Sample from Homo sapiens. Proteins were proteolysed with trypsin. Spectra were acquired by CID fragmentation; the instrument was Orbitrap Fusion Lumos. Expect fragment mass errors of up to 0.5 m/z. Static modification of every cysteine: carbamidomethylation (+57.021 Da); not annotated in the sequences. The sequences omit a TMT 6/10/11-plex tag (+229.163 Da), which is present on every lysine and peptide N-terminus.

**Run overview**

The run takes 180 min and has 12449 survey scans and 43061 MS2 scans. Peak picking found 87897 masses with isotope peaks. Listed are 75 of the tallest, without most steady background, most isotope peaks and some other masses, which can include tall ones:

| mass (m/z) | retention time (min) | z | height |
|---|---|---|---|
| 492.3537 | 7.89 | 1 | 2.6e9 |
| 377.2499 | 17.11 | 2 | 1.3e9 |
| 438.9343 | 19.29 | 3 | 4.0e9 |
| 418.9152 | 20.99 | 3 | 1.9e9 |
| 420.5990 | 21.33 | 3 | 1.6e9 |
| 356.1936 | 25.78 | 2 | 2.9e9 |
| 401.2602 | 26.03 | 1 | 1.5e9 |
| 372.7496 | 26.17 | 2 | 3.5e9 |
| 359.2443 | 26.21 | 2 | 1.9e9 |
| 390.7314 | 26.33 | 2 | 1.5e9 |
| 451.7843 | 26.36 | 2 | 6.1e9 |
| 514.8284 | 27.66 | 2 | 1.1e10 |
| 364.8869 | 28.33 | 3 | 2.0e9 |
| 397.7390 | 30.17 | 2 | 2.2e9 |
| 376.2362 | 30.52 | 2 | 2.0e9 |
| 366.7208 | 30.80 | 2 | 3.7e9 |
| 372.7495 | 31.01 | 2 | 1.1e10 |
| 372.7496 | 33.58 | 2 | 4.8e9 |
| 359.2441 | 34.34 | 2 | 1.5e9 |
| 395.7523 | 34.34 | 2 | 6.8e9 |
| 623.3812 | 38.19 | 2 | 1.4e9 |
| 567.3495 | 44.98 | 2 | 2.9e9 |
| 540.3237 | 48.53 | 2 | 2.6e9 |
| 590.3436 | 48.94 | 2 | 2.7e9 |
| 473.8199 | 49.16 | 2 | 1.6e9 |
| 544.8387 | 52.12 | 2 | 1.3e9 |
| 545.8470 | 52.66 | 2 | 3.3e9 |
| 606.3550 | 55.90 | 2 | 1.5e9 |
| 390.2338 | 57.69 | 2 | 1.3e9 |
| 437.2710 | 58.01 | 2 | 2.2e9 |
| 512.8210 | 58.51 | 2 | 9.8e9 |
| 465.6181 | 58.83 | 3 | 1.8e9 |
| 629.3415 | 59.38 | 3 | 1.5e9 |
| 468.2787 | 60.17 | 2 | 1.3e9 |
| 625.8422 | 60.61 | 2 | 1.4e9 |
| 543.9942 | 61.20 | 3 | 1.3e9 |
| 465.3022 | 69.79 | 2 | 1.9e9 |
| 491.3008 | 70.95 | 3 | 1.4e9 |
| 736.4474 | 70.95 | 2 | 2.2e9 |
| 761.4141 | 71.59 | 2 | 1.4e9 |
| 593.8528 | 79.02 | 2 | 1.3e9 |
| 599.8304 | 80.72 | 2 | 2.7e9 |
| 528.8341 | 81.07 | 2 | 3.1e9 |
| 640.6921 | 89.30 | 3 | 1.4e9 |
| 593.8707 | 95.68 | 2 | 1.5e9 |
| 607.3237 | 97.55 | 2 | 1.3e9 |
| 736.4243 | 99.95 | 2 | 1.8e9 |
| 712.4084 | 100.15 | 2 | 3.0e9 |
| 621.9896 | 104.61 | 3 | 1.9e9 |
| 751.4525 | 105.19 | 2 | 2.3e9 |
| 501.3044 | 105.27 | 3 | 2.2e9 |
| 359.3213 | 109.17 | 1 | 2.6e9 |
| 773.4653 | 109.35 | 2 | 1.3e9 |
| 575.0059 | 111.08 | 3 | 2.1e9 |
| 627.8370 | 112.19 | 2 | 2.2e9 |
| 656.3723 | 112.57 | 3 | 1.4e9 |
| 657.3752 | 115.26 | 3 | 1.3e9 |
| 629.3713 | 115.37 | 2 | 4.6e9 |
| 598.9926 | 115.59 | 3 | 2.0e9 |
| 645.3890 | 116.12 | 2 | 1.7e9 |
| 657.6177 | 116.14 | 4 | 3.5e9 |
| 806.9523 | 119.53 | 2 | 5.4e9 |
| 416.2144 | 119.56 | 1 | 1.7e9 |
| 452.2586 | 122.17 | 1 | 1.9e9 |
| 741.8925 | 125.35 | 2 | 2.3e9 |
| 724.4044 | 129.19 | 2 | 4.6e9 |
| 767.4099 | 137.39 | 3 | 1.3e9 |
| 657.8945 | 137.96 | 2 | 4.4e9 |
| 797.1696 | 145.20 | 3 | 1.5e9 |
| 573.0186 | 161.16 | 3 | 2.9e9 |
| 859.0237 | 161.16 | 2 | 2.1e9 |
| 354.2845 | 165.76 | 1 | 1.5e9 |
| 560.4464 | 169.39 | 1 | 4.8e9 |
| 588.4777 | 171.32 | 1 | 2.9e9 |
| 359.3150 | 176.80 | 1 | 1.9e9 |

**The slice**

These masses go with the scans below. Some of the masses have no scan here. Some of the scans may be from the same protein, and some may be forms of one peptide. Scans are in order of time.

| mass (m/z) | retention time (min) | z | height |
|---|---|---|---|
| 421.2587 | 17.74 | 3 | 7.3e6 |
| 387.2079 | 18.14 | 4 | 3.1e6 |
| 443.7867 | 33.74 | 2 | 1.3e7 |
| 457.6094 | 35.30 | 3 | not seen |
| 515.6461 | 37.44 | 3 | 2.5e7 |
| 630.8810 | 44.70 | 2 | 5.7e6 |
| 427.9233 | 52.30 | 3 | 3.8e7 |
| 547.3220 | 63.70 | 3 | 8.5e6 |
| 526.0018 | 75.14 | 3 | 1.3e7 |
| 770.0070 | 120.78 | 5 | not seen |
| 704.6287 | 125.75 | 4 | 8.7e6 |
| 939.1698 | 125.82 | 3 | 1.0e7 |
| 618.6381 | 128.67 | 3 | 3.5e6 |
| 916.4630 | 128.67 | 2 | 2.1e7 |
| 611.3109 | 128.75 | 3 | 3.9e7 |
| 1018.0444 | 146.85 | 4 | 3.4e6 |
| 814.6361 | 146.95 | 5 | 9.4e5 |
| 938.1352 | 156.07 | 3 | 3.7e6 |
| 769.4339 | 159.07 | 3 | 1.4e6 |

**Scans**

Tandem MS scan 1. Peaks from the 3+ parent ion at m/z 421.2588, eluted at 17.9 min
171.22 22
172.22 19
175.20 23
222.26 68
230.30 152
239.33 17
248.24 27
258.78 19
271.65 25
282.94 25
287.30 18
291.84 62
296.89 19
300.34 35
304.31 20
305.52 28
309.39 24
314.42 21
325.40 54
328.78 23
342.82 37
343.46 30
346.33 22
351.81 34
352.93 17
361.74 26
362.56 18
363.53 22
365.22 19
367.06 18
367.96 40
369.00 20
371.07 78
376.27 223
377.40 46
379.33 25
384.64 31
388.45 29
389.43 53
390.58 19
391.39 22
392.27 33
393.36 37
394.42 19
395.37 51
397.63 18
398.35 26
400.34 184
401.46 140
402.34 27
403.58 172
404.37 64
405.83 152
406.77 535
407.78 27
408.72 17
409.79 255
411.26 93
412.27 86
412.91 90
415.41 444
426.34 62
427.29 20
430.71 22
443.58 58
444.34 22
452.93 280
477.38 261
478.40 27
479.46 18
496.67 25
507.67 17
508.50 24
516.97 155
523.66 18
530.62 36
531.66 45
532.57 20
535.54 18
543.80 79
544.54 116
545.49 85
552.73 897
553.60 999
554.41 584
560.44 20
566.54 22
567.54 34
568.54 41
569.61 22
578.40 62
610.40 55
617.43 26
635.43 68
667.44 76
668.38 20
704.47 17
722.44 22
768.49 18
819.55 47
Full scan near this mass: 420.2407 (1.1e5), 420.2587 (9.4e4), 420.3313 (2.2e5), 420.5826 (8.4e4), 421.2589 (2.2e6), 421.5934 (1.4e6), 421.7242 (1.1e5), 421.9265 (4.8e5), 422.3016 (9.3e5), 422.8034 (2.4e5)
Fragment matches: 376.27: y1; 377.40: y1 13C; 477.38: y2; 478.40: y2 13C; 578.40: y3; 635.43: y4; 722.44: y5; 819.55: y6
Proposed sequence: GRPSGTTK
Probability correct: 99%
Lower-ranked matches: none
Source protein: UPF0461 protein C5orf24 (C5orf24, Q7Z6I8)

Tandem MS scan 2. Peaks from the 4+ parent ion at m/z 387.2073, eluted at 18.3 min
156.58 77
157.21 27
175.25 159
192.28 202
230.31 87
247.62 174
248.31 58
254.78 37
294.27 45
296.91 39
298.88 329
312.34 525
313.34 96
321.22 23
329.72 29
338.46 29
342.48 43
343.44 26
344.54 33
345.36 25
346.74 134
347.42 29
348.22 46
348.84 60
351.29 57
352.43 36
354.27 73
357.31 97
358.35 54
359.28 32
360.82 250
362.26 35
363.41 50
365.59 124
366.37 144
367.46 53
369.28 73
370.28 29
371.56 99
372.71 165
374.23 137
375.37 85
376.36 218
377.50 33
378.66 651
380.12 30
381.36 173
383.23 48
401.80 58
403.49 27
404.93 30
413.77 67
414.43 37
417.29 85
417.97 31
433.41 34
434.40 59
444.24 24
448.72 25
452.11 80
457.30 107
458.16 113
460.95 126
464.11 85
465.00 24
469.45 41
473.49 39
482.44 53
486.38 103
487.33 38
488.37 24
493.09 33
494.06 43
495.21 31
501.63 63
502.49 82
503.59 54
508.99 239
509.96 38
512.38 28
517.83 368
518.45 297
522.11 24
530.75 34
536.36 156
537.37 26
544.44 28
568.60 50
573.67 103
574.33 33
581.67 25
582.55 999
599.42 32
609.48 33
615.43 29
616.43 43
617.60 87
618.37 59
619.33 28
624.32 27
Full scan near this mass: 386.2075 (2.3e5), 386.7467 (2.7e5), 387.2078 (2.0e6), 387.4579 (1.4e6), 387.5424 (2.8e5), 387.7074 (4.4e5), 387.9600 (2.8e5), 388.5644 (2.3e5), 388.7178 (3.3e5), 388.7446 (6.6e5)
Fragment matches: 175.25: y1; 192.28: y3++; 312.34: y2; 357.31: y6++; 360.82: b4++; 417.29: b5++; 460.95: b6++; 486.38: b2; 487.33: b2 13C; 512.38: y4; 517.83: b7++; 582.55: b8++
Proposed sequence: QQPHISNEAHR
Probability correct: 99%
Lower-ranked matches: none
Source protein: Protein TANC1 (TANC1, Q9C0D5)

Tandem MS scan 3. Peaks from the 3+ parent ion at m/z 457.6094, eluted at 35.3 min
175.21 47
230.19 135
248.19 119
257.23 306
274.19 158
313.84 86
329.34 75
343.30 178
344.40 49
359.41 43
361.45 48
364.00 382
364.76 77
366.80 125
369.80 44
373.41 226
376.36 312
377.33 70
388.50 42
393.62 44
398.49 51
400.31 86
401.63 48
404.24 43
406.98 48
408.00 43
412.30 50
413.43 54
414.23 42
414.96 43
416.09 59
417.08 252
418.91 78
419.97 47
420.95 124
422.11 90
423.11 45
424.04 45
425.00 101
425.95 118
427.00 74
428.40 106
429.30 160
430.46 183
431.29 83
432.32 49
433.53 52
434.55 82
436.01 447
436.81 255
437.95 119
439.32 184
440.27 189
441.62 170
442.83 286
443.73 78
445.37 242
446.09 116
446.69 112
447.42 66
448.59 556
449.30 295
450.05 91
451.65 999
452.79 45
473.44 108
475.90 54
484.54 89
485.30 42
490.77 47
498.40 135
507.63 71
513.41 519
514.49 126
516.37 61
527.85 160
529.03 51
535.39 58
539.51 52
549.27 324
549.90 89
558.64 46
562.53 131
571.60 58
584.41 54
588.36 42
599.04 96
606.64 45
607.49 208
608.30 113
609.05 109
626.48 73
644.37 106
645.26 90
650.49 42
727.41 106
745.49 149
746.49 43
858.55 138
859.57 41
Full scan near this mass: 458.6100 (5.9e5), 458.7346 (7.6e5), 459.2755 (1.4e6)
Fragment matches: 257.23: y2++; 313.84: y3++ or b4-H2O++; 373.41: b5++; 376.36: y1; 377.33: y1 13C; 420.95: b6-H2O++; 428.40: y5++ or b2-NH3; 445.37: b2; 451.65: precursor-H2O+++; 498.40: b3-H2O or b7++; 513.41: y2; 514.49: y2 13C; 516.37: b3; 527.85: y7++; 626.48: y3; 644.37: b4; 745.49: b5; 746.49: b5 13C; 858.55: b6; 859.57: b6 13C
Proposed sequence: SQAQTLHK
Probability correct: 99%
Lower-ranked matches: none
Source protein: Centrosomal protein of 95 kDa (CEP95, Q96GE4)

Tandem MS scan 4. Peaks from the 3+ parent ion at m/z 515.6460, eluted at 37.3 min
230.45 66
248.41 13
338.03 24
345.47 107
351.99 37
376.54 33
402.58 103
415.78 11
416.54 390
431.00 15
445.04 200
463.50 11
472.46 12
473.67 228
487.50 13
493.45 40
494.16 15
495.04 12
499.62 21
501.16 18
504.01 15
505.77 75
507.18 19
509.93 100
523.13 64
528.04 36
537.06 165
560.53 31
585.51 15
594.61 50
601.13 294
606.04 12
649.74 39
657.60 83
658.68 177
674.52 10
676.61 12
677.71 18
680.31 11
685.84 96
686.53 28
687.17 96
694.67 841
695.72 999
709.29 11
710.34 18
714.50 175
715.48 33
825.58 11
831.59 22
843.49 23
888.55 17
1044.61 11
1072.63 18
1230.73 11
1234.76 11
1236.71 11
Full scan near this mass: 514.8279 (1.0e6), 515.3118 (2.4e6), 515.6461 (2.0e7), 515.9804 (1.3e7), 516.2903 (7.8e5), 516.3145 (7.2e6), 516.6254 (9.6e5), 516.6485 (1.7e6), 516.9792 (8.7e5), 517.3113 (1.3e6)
Fragment matches: 345.47: b1; 351.99: b2++; 376.54: y1; 416.54: b3++; 445.04: b4++; 473.67: y2; 493.45: b5++; 509.93: precursor-H2O+++; 528.04: b6-H2O++; 537.06: b6++; 560.53: y3; 601.13: y7++; 657.60: y4; 685.84: b2-NH3; 714.50: y5; 715.48: y5 13C; 831.59: b3; 843.49: y6
Proposed sequence: DKEGPSPK
Probability correct: 99%
Lower-ranked matches: none
Source protein: Stearoyl-CoA desaturase (SCD, O00767)

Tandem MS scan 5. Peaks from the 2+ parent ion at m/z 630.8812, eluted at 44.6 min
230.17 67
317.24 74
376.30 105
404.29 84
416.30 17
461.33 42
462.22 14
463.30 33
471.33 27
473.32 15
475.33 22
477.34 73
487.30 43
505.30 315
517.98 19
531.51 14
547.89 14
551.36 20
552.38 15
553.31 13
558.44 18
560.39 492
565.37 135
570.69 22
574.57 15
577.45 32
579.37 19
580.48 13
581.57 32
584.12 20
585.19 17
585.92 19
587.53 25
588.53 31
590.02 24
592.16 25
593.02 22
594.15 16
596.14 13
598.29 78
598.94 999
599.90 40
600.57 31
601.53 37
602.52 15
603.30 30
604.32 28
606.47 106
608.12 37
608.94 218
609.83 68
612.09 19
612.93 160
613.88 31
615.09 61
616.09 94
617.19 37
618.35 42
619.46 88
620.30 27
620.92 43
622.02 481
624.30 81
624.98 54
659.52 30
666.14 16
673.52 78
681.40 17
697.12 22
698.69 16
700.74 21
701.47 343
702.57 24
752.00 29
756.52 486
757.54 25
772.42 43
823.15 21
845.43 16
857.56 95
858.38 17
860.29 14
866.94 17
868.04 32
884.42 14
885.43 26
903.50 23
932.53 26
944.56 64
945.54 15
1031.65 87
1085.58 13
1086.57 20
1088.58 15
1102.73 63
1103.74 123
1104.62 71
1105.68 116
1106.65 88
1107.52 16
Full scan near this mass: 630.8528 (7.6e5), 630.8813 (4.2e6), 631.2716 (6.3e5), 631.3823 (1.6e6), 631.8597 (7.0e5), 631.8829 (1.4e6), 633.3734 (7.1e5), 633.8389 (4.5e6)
Fragment matches: 317.24: b1; 376.30: y1 or a2; 404.29: b2; 463.30: y2; 477.34: a3; 487.30: b3-H2O; 505.30: b3; 560.39: y3; 622.02: precursor-H2O++; 659.52: y4; 701.47: b5; 702.57: b5 13C; 756.52: y5; 757.54: y5 13C; 857.56: y6; 858.38: y6 13C; 885.43: b7; 944.56: y7; 945.54: y7 13C
Proposed sequence: SSTPVPSK
Probability correct: 99%
Lower-ranked matches: none
Source protein: Protein ECT2 (ECT2, Q9H8V3)

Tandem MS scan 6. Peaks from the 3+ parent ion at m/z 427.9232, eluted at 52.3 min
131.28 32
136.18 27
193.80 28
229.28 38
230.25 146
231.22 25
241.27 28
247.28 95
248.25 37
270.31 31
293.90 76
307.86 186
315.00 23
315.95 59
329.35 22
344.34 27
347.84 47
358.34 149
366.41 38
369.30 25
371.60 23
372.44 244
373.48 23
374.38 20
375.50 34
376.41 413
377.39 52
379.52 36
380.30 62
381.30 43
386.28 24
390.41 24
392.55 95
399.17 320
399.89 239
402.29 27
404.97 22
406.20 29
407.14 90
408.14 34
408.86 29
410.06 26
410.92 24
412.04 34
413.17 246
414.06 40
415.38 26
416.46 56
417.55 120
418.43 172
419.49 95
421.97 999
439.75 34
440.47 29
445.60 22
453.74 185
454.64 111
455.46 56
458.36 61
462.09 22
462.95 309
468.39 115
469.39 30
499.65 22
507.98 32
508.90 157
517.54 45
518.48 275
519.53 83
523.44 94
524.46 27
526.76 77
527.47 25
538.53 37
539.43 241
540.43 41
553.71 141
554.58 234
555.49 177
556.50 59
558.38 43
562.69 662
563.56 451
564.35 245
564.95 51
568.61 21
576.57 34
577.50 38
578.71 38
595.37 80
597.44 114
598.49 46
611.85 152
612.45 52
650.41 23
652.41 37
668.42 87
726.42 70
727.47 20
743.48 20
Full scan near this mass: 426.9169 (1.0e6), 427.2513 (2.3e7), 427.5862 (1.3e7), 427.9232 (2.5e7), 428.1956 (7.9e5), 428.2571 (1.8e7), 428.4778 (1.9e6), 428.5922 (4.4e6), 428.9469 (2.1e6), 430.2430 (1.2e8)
Fragment matches: 358.34: y1-H2O; 372.44: b5++; 376.41: y1; 377.39: y1 13C; 421.97: precursor-H2O+++; 453.74: b6++; 539.43: y2; 540.43: y2 13C; 652.41: y3; 743.48: b5
Proposed sequence: GNTQIYK
Probability correct: 90%
Lower-ranked matches: none
Source protein: Leucine-rich glioma-inactivated protein 1 (LGI1, O95970)

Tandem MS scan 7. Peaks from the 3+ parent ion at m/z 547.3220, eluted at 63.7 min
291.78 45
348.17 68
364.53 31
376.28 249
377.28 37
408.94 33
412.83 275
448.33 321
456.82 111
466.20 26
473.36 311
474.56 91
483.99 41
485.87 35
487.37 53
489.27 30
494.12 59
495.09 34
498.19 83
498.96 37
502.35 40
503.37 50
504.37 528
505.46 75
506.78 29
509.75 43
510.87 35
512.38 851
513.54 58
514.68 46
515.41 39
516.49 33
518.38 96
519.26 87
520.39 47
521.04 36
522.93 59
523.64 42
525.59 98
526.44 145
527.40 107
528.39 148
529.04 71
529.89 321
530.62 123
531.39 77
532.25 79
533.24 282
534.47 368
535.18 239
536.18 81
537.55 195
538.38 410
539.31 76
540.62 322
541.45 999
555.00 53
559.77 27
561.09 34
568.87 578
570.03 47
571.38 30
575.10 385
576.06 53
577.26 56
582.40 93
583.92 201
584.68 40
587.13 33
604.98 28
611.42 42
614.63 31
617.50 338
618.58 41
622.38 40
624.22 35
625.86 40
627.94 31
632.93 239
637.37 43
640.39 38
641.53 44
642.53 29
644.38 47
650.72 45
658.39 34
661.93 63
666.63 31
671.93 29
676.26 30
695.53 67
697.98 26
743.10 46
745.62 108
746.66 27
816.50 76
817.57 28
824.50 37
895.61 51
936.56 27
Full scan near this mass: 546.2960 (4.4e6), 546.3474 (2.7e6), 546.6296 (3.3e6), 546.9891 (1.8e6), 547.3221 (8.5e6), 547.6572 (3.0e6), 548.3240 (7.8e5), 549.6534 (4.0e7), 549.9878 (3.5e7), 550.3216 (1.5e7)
Fragment matches: 376.28: y1; 377.28: y1 13C; 412.83: b5++; 448.33: b6++; 473.36: y6++; 504.37: y2; 505.46: y2 13C; 512.38: b7++; 529.89: y7++; 541.45: precursor-H2O+++; 568.87: b8++; 582.40: b3; 617.50: y3; 618.58: y3 13C; 632.93: b9++; 695.53: b4; 745.62: y4; 746.66: y4 13C; 816.50: y5; 817.57: y5 13C; 824.50: b5; 895.61: b6
Proposed sequence: NTHLEAQLQK
Probability correct: 99%
Lower-ranked matches: none
Source protein: Centrosome-associated protein CEP250 (CEP250, Q9BV73)

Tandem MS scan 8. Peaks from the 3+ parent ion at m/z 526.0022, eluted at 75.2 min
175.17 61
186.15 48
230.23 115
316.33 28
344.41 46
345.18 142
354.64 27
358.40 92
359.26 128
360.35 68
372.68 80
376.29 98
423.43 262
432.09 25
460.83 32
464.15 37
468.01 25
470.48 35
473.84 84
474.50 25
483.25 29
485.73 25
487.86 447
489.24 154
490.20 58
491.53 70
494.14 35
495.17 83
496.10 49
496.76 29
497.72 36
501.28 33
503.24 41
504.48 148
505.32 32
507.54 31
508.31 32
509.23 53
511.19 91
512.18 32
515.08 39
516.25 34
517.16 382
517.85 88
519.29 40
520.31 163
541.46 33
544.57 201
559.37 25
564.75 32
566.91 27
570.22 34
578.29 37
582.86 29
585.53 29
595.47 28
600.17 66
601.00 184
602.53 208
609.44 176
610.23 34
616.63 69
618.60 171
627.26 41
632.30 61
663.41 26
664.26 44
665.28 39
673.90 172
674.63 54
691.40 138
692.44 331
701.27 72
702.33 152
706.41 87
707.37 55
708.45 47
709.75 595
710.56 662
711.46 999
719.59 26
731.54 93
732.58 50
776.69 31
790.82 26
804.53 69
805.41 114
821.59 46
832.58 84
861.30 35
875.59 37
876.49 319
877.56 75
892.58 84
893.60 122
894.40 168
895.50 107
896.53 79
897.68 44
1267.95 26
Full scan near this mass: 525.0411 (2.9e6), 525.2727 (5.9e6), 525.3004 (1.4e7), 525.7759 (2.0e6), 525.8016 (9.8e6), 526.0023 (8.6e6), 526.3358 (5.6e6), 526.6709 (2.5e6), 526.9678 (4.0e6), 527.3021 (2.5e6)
Fragment matches: 359.26: b1 or y1-NH3; 376.29: y1; 423.43: b3++; 489.24: y2; 490.20: y2 13C; 520.31: precursor-H2O+++; 544.57: b5++; 601.00: b6++; 609.44: y6++; 618.60: y3; 731.54: y4; 732.58: y4 13C
Proposed sequence: EEKIELK
Probability correct: 80%
Lower-ranked matches: none
Source protein: Voltage-dependent L-type calcium channel subunit alpha-1C (CACNA1C, Q13936), if the peptide is right

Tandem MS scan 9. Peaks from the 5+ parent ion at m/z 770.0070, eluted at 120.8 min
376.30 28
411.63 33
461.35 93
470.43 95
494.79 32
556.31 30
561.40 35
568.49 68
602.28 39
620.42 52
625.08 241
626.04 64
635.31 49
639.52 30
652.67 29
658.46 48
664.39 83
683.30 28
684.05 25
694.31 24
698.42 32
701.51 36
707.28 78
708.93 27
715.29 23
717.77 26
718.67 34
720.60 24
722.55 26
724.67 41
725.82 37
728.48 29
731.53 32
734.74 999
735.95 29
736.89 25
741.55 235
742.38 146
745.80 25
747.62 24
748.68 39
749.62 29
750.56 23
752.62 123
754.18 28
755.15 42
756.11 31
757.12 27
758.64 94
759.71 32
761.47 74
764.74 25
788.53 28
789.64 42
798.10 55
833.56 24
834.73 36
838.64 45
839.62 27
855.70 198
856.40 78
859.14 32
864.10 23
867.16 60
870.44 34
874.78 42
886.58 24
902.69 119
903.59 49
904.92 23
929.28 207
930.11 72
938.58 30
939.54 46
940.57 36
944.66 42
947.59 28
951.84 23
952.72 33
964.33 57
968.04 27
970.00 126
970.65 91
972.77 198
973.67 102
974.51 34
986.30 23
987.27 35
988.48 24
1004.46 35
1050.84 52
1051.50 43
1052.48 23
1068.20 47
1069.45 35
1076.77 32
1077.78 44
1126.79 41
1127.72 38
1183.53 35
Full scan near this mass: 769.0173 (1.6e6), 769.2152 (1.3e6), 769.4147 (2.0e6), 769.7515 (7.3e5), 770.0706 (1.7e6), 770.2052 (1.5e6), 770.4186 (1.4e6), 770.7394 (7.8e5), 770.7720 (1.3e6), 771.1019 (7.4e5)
Fragment matches: 376.30: y1; 461.35: b7-H2O++; 470.43: b7++; 561.40: y3; 625.08: b10++; 741.55: y12++; 855.70: y14++; 902.69: b17++; 929.28: y15++; 939.54: b7; 970.00: y27+++; 972.77: y16++
Proposed sequence: SHGLESVPVLPGSGEAGVSFDLPAQADTLHSANK
Probability correct: 90%
Lower-ranked matches: none
Source protein: WASH complex subunit 2A (WASHC2A, Q641Q2) (or a close relative)

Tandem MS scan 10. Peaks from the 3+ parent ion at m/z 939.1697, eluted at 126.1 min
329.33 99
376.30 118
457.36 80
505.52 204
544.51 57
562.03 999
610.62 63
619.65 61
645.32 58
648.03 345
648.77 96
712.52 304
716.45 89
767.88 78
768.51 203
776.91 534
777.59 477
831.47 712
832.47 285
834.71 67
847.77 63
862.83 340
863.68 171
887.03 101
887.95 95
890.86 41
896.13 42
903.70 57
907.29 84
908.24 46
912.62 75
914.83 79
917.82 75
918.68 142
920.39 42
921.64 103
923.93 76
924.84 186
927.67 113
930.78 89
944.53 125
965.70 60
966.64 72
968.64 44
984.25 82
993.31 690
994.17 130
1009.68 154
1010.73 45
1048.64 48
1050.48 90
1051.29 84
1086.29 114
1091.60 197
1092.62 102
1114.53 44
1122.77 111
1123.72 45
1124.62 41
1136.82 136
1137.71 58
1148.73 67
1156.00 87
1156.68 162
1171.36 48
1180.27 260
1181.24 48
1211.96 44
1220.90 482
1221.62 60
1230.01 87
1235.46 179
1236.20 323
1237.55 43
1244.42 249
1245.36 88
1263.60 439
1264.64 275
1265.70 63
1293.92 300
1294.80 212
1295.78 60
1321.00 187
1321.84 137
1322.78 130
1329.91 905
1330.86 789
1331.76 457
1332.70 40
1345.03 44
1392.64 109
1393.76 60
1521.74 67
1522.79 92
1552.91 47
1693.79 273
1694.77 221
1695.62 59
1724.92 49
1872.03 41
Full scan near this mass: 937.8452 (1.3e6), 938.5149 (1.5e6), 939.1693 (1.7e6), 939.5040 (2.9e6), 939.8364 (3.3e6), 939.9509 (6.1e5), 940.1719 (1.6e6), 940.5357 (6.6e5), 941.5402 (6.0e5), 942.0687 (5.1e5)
Fragment matches: 329.33: b1; 376.30: y1; 457.36: b2; 505.52: y4++ or y2; 562.03: y5++; 645.32: b4; 648.03: y7++; 712.52: y8++; 716.45: b5; 776.91: y9++; 831.47: b6; 832.47: b6 13C; 834.71: y10++; 862.83: y11++; 927.67: y12-H2O++; 944.53: b7; 968.64: b16-H2O++; 984.25: y13-H2O++; 993.31: y13++; 1009.68: y4; 1010.73: y4 13C; 1050.48: y14++; 1086.29: y15++; 1091.60: b8; 1092.62: b8 13C; 1122.77: y5; 1123.72: y5 13C; 1136.82: y16++; 1148.73: b9; 1156.00: b17++; 1180.27: y17++; 1220.90: b18++; 1244.42: y18++; 1263.60: b10; 1264.64: b10 13C; 1294.80: y7; 1295.78: y7 13C; 1392.64: b11; 1393.76: b11 13C; 1521.74: b12; 1552.91: y9; 1693.79: b14; 1694.77: b14 13C; 1724.92: y11; 1872.03: y12
Proposed sequence: VQSTADIFGDEEGDLFKEK
Probability correct: 99%
Lower-ranked matches: none
Source protein: WASH complex subunit 2A (WASHC2A, Q641Q2) (or a close relative)

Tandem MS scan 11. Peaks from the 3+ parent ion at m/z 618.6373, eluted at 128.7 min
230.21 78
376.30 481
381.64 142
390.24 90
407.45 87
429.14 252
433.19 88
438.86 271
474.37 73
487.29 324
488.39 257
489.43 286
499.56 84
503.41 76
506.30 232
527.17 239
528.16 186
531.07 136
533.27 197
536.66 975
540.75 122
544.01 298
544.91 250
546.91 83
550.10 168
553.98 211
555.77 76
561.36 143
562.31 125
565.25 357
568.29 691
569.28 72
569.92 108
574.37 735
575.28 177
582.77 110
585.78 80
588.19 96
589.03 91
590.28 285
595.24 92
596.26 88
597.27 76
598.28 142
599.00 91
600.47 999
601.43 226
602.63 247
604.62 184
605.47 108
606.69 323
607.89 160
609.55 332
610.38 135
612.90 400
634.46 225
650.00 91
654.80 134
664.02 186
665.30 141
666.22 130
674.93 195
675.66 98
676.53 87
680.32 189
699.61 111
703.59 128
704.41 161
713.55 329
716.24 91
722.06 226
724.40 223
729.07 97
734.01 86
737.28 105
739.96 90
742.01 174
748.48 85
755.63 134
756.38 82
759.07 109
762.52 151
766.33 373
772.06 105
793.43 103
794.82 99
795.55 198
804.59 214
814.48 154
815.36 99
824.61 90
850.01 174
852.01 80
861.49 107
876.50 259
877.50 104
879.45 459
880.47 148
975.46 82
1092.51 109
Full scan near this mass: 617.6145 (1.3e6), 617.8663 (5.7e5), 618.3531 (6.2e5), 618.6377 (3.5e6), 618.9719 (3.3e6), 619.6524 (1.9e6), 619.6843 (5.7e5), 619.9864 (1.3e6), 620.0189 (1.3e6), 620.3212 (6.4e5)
Fragment matches: 429.14: y3; 487.29: b3; 546.91: y9++; 612.90: precursor-H2O+++; 664.02: b10++; 665.30: y5; 713.55: b11++; 755.63: y13++; 766.33: y6; 793.43: b12++; 850.01: b13++; 876.50: b6; 877.50: b6 13C; 879.45: y7; 880.47: y7 13C; 975.46: b7; 1092.51: y9
Proposed sequence: DAAFQNVLTHVCLD plus a sodium ion in place of a proton (+21.982 Da), site not determined
Probability correct: 90%
Lower-ranked matches: none
Source protein: Outer mitochondrial transmembrane helix translocase (ATAD1, Q8NBU5)

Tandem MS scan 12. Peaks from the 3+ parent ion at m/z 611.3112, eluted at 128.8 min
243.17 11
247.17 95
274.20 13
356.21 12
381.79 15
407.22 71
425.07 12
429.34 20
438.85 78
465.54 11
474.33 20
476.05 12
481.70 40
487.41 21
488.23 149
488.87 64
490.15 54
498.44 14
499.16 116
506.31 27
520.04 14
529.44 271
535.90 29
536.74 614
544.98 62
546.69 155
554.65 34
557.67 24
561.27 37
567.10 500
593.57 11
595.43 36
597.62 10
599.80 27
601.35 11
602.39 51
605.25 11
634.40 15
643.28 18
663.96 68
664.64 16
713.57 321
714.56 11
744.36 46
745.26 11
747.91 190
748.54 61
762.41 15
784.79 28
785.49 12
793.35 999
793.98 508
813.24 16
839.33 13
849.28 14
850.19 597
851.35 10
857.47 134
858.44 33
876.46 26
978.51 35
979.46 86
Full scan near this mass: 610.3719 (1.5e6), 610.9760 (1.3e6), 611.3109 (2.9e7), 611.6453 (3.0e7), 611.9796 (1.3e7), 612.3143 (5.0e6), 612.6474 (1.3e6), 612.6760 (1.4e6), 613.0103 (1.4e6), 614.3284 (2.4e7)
Compared with scan 11, this peptide measures about 21.98 Da lighter. The peaks in common include scan 11's b3, b6, b10++, b11++, b12++ and b13++. Moved by the same mass: scan 11's y3 to 407.22, y7 to 857.47.
Fragment matches: 247.17: y2; 407.22: y3; 487.41: b3; 488.23: b7++ or y4-H2O; 506.31: y4; 544.98: b8++; 595.43: b9++; 599.80: y10++; 663.96: b10++; 713.57: b11++; 793.35: b12++; 850.19: b13++; 857.47: y7; 876.46: b6
Proposed sequence: DAAFQNVLTHVCLD
Probability correct: 99%
Lower-ranked matches: none
Source protein: Outer mitochondrial transmembrane helix translocase (ATAD1, Q8NBU5)

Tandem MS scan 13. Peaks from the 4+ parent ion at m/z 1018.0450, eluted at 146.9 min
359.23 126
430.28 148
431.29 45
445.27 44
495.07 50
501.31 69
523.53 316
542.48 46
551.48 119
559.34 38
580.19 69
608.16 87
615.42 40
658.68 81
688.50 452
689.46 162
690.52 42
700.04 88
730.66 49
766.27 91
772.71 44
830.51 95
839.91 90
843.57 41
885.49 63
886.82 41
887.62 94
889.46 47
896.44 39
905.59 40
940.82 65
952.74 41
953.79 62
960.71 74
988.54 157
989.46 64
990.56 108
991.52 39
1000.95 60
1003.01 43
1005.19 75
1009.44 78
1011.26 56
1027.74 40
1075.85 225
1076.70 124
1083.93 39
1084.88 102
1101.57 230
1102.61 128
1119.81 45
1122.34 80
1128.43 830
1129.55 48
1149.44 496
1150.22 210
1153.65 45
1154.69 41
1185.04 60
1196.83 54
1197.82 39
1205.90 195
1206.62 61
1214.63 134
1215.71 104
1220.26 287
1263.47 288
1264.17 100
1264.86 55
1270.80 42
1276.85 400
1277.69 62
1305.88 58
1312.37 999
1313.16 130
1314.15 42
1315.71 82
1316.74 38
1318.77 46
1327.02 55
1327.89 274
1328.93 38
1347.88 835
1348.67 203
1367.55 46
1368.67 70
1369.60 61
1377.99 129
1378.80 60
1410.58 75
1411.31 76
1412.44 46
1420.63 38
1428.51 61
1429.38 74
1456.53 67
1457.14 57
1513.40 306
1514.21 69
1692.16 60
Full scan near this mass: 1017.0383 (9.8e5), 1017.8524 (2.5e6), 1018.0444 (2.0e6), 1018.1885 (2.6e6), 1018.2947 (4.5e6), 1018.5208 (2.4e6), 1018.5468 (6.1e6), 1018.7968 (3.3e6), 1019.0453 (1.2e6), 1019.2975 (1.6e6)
Fragment matches: 359.23: y1-NH3; 501.31: b3-NH3; 523.53: y5++; 551.48: b8++; 688.50: y4; 689.46: y4 13C; 766.27: y10++; 830.51: b13++ or y11-H2O++; 839.91: y11++; 889.46: b6; 988.54: b7; 989.46: b7 13C; 990.56: y22+++; 1027.74: y5-H2O; 1075.85: y15++; 1101.57: b8; 1102.61: b8 13C; 1149.44: y16++; 1205.90: y17++; 1214.63: b9; 1215.71: b9 13C; 1263.47: y18++; 1305.88: b21++; 1315.71: b10; 1316.74: b10 13C; 1377.99: y20++; 1428.51: y21++
Proposed sequence: SNSQQDVILTTQDIFEDDIFATEAIKPSQK
Probability correct: 99%
Lower-ranked matches: none
Source protein: WASH complex subunit 2A (WASHC2A, Q641Q2)

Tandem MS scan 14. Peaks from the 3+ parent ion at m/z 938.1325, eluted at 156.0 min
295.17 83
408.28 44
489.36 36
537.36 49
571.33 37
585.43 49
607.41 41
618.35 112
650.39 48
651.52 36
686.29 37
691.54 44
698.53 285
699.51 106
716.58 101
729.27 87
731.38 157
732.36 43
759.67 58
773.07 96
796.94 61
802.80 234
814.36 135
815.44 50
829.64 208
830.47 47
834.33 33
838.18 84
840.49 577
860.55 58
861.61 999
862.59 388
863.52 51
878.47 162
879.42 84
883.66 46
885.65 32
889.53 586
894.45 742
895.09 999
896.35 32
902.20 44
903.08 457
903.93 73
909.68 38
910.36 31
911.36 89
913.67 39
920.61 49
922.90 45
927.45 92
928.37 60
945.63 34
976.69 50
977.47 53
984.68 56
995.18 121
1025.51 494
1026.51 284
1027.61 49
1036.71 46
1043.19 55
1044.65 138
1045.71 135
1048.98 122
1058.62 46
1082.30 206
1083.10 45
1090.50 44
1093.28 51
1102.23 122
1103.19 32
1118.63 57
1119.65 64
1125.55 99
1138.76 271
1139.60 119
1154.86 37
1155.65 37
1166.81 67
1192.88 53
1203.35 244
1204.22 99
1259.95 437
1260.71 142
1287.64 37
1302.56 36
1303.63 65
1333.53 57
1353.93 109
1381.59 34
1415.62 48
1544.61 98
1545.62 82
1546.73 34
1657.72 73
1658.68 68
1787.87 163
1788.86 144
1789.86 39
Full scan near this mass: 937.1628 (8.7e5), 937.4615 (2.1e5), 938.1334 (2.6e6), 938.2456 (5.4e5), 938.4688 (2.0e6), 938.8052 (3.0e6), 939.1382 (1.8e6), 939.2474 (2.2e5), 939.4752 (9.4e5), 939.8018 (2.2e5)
Fragment matches: 295.17: y2; 408.28: y3; 537.36: y4; 585.43: b3; 650.39: y5; 698.53: b4; 699.51: b4 13C; 716.58: b10++; 838.18: b12++; 861.61: b5; 862.59: b5 13C; 885.65: b13-H2O++; 894.45: b13++; 1025.51: y8; 1026.51: y8 13C; 1082.30: b16++; 1118.63: b7; 1138.76: b17++ or y9; 1203.35: b18++; 1259.95: b19++; 1303.63: b9; 1381.59: y11; 1787.87: b13; 1788.86: b13 13C
Proposed sequence: ELLLYPCGQQDQLPDYLELFE
Probability correct: 99%
Lower-ranked matches: none
Source protein: SH2 domain-containing protein 4A (SH2D4A, Q9H788)

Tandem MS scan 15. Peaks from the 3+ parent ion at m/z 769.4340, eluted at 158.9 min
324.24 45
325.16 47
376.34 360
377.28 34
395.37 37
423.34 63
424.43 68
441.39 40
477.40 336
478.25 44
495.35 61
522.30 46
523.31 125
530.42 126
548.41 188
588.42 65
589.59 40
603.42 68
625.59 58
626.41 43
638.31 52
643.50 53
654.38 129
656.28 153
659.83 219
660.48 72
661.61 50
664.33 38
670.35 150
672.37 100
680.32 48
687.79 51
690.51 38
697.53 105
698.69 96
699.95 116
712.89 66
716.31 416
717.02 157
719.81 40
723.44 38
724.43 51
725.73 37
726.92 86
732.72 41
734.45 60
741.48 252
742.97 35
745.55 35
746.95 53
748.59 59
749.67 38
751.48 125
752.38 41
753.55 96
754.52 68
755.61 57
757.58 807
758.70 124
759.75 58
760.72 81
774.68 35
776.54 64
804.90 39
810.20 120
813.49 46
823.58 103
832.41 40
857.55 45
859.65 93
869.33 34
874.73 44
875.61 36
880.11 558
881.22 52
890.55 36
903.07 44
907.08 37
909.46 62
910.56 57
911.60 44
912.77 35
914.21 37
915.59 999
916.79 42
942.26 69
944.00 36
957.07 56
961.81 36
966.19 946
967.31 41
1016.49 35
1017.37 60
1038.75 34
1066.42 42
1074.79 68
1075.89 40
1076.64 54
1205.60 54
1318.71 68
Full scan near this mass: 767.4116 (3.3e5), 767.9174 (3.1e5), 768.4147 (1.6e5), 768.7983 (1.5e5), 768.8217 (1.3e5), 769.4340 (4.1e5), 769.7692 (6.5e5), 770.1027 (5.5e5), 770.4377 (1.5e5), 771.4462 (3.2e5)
Fragment matches: 376.34: y1; 377.28: y1 13C; 477.40: y2; 478.25: y2 13C; 530.42: y3-H2O; 548.41: y3; 643.50: y4-H2O; 659.83: b9++; 716.31: b10++; 776.54: y5; 823.58: b12++; 859.65: y13-H2O++; 880.11: b13++; 915.59: b14++; 966.19: b15++; 1076.64: b7; 1205.60: b8; 1318.71: b9
Proposed sequence: VLEDQFDEIIVDIATK
Probability correct: 90%
Lower-ranked matches: none
Source protein: Kinetochore-associated protein NSL1 homolog (NSL1, Q96IY1)

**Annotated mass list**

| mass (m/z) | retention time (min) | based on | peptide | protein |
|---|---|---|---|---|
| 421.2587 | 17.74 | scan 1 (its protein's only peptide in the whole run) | GRPSGTTK | C5orf24 (rests on one peptide) |
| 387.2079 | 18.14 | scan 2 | QQPHISNEAHR | TANC1 |
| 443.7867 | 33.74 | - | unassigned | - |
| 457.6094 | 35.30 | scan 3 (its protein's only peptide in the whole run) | SQAQTLHK | CEP95 (rests on one peptide) |
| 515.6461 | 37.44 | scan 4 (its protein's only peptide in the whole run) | DKEGPSPK | SCD (rests on one peptide) |
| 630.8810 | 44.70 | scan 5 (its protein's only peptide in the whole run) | SSTPVPSK | ECT2 (rests on one peptide) |
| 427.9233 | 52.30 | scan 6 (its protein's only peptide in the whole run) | GNTQIYK | LGI1 (rests on one peptide) |
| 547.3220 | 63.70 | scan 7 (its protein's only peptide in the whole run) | NTHLEAQLQK | CEP250 (rests on one peptide) |
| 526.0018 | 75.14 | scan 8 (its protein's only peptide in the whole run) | EEKIELK (uncertain) | CACNA1C, if the peptide is right (rests on one peptide) |
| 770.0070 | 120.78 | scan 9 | SHGLESVPVLPGSGEAGVSFDLPAQADTLHSANK | WASHC2A (or a close relative) |
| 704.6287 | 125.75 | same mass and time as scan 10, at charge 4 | VQSTADIFGDEEGDLFKEK | WASHC2A (or a close relative) |
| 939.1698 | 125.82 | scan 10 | VQSTADIFGDEEGDLFKEK | WASHC2A (or a close relative) |
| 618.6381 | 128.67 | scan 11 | DAAFQNVLTHVCLD and a sodium ion in place of a proton (+21.982 Da), position not fixed by the fragments | ATAD1 |
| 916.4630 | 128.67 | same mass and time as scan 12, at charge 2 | DAAFQNVLTHVCLD | ATAD1 |
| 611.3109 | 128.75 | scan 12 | DAAFQNVLTHVCLD | ATAD1 |
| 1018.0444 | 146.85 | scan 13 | SNSQQDVILTTQDIFEDDIFATEAIKPSQK | WASHC2A |
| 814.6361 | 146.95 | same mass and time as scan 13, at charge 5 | SNSQQDVILTTQDIFEDDIFATEAIKPSQK | WASHC2A |
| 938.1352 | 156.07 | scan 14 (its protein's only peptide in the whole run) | ELLLYPCGQQDQLPDYLELFE | SH2D4A (rests on one peptide) |
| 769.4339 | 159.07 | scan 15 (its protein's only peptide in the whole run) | VLEDQFDEIIVDIATK | NSL1 (rests on one peptide) |

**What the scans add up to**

- Scans 9, 10 and 13: 3 peptides of WASH complex subunit 2A (WASHC2A, Q641Q2). These scans cover residues 476-494, 996-1029 and 1221-1250 of its 1341 residues. 2 of the peptides could also come from a close relative.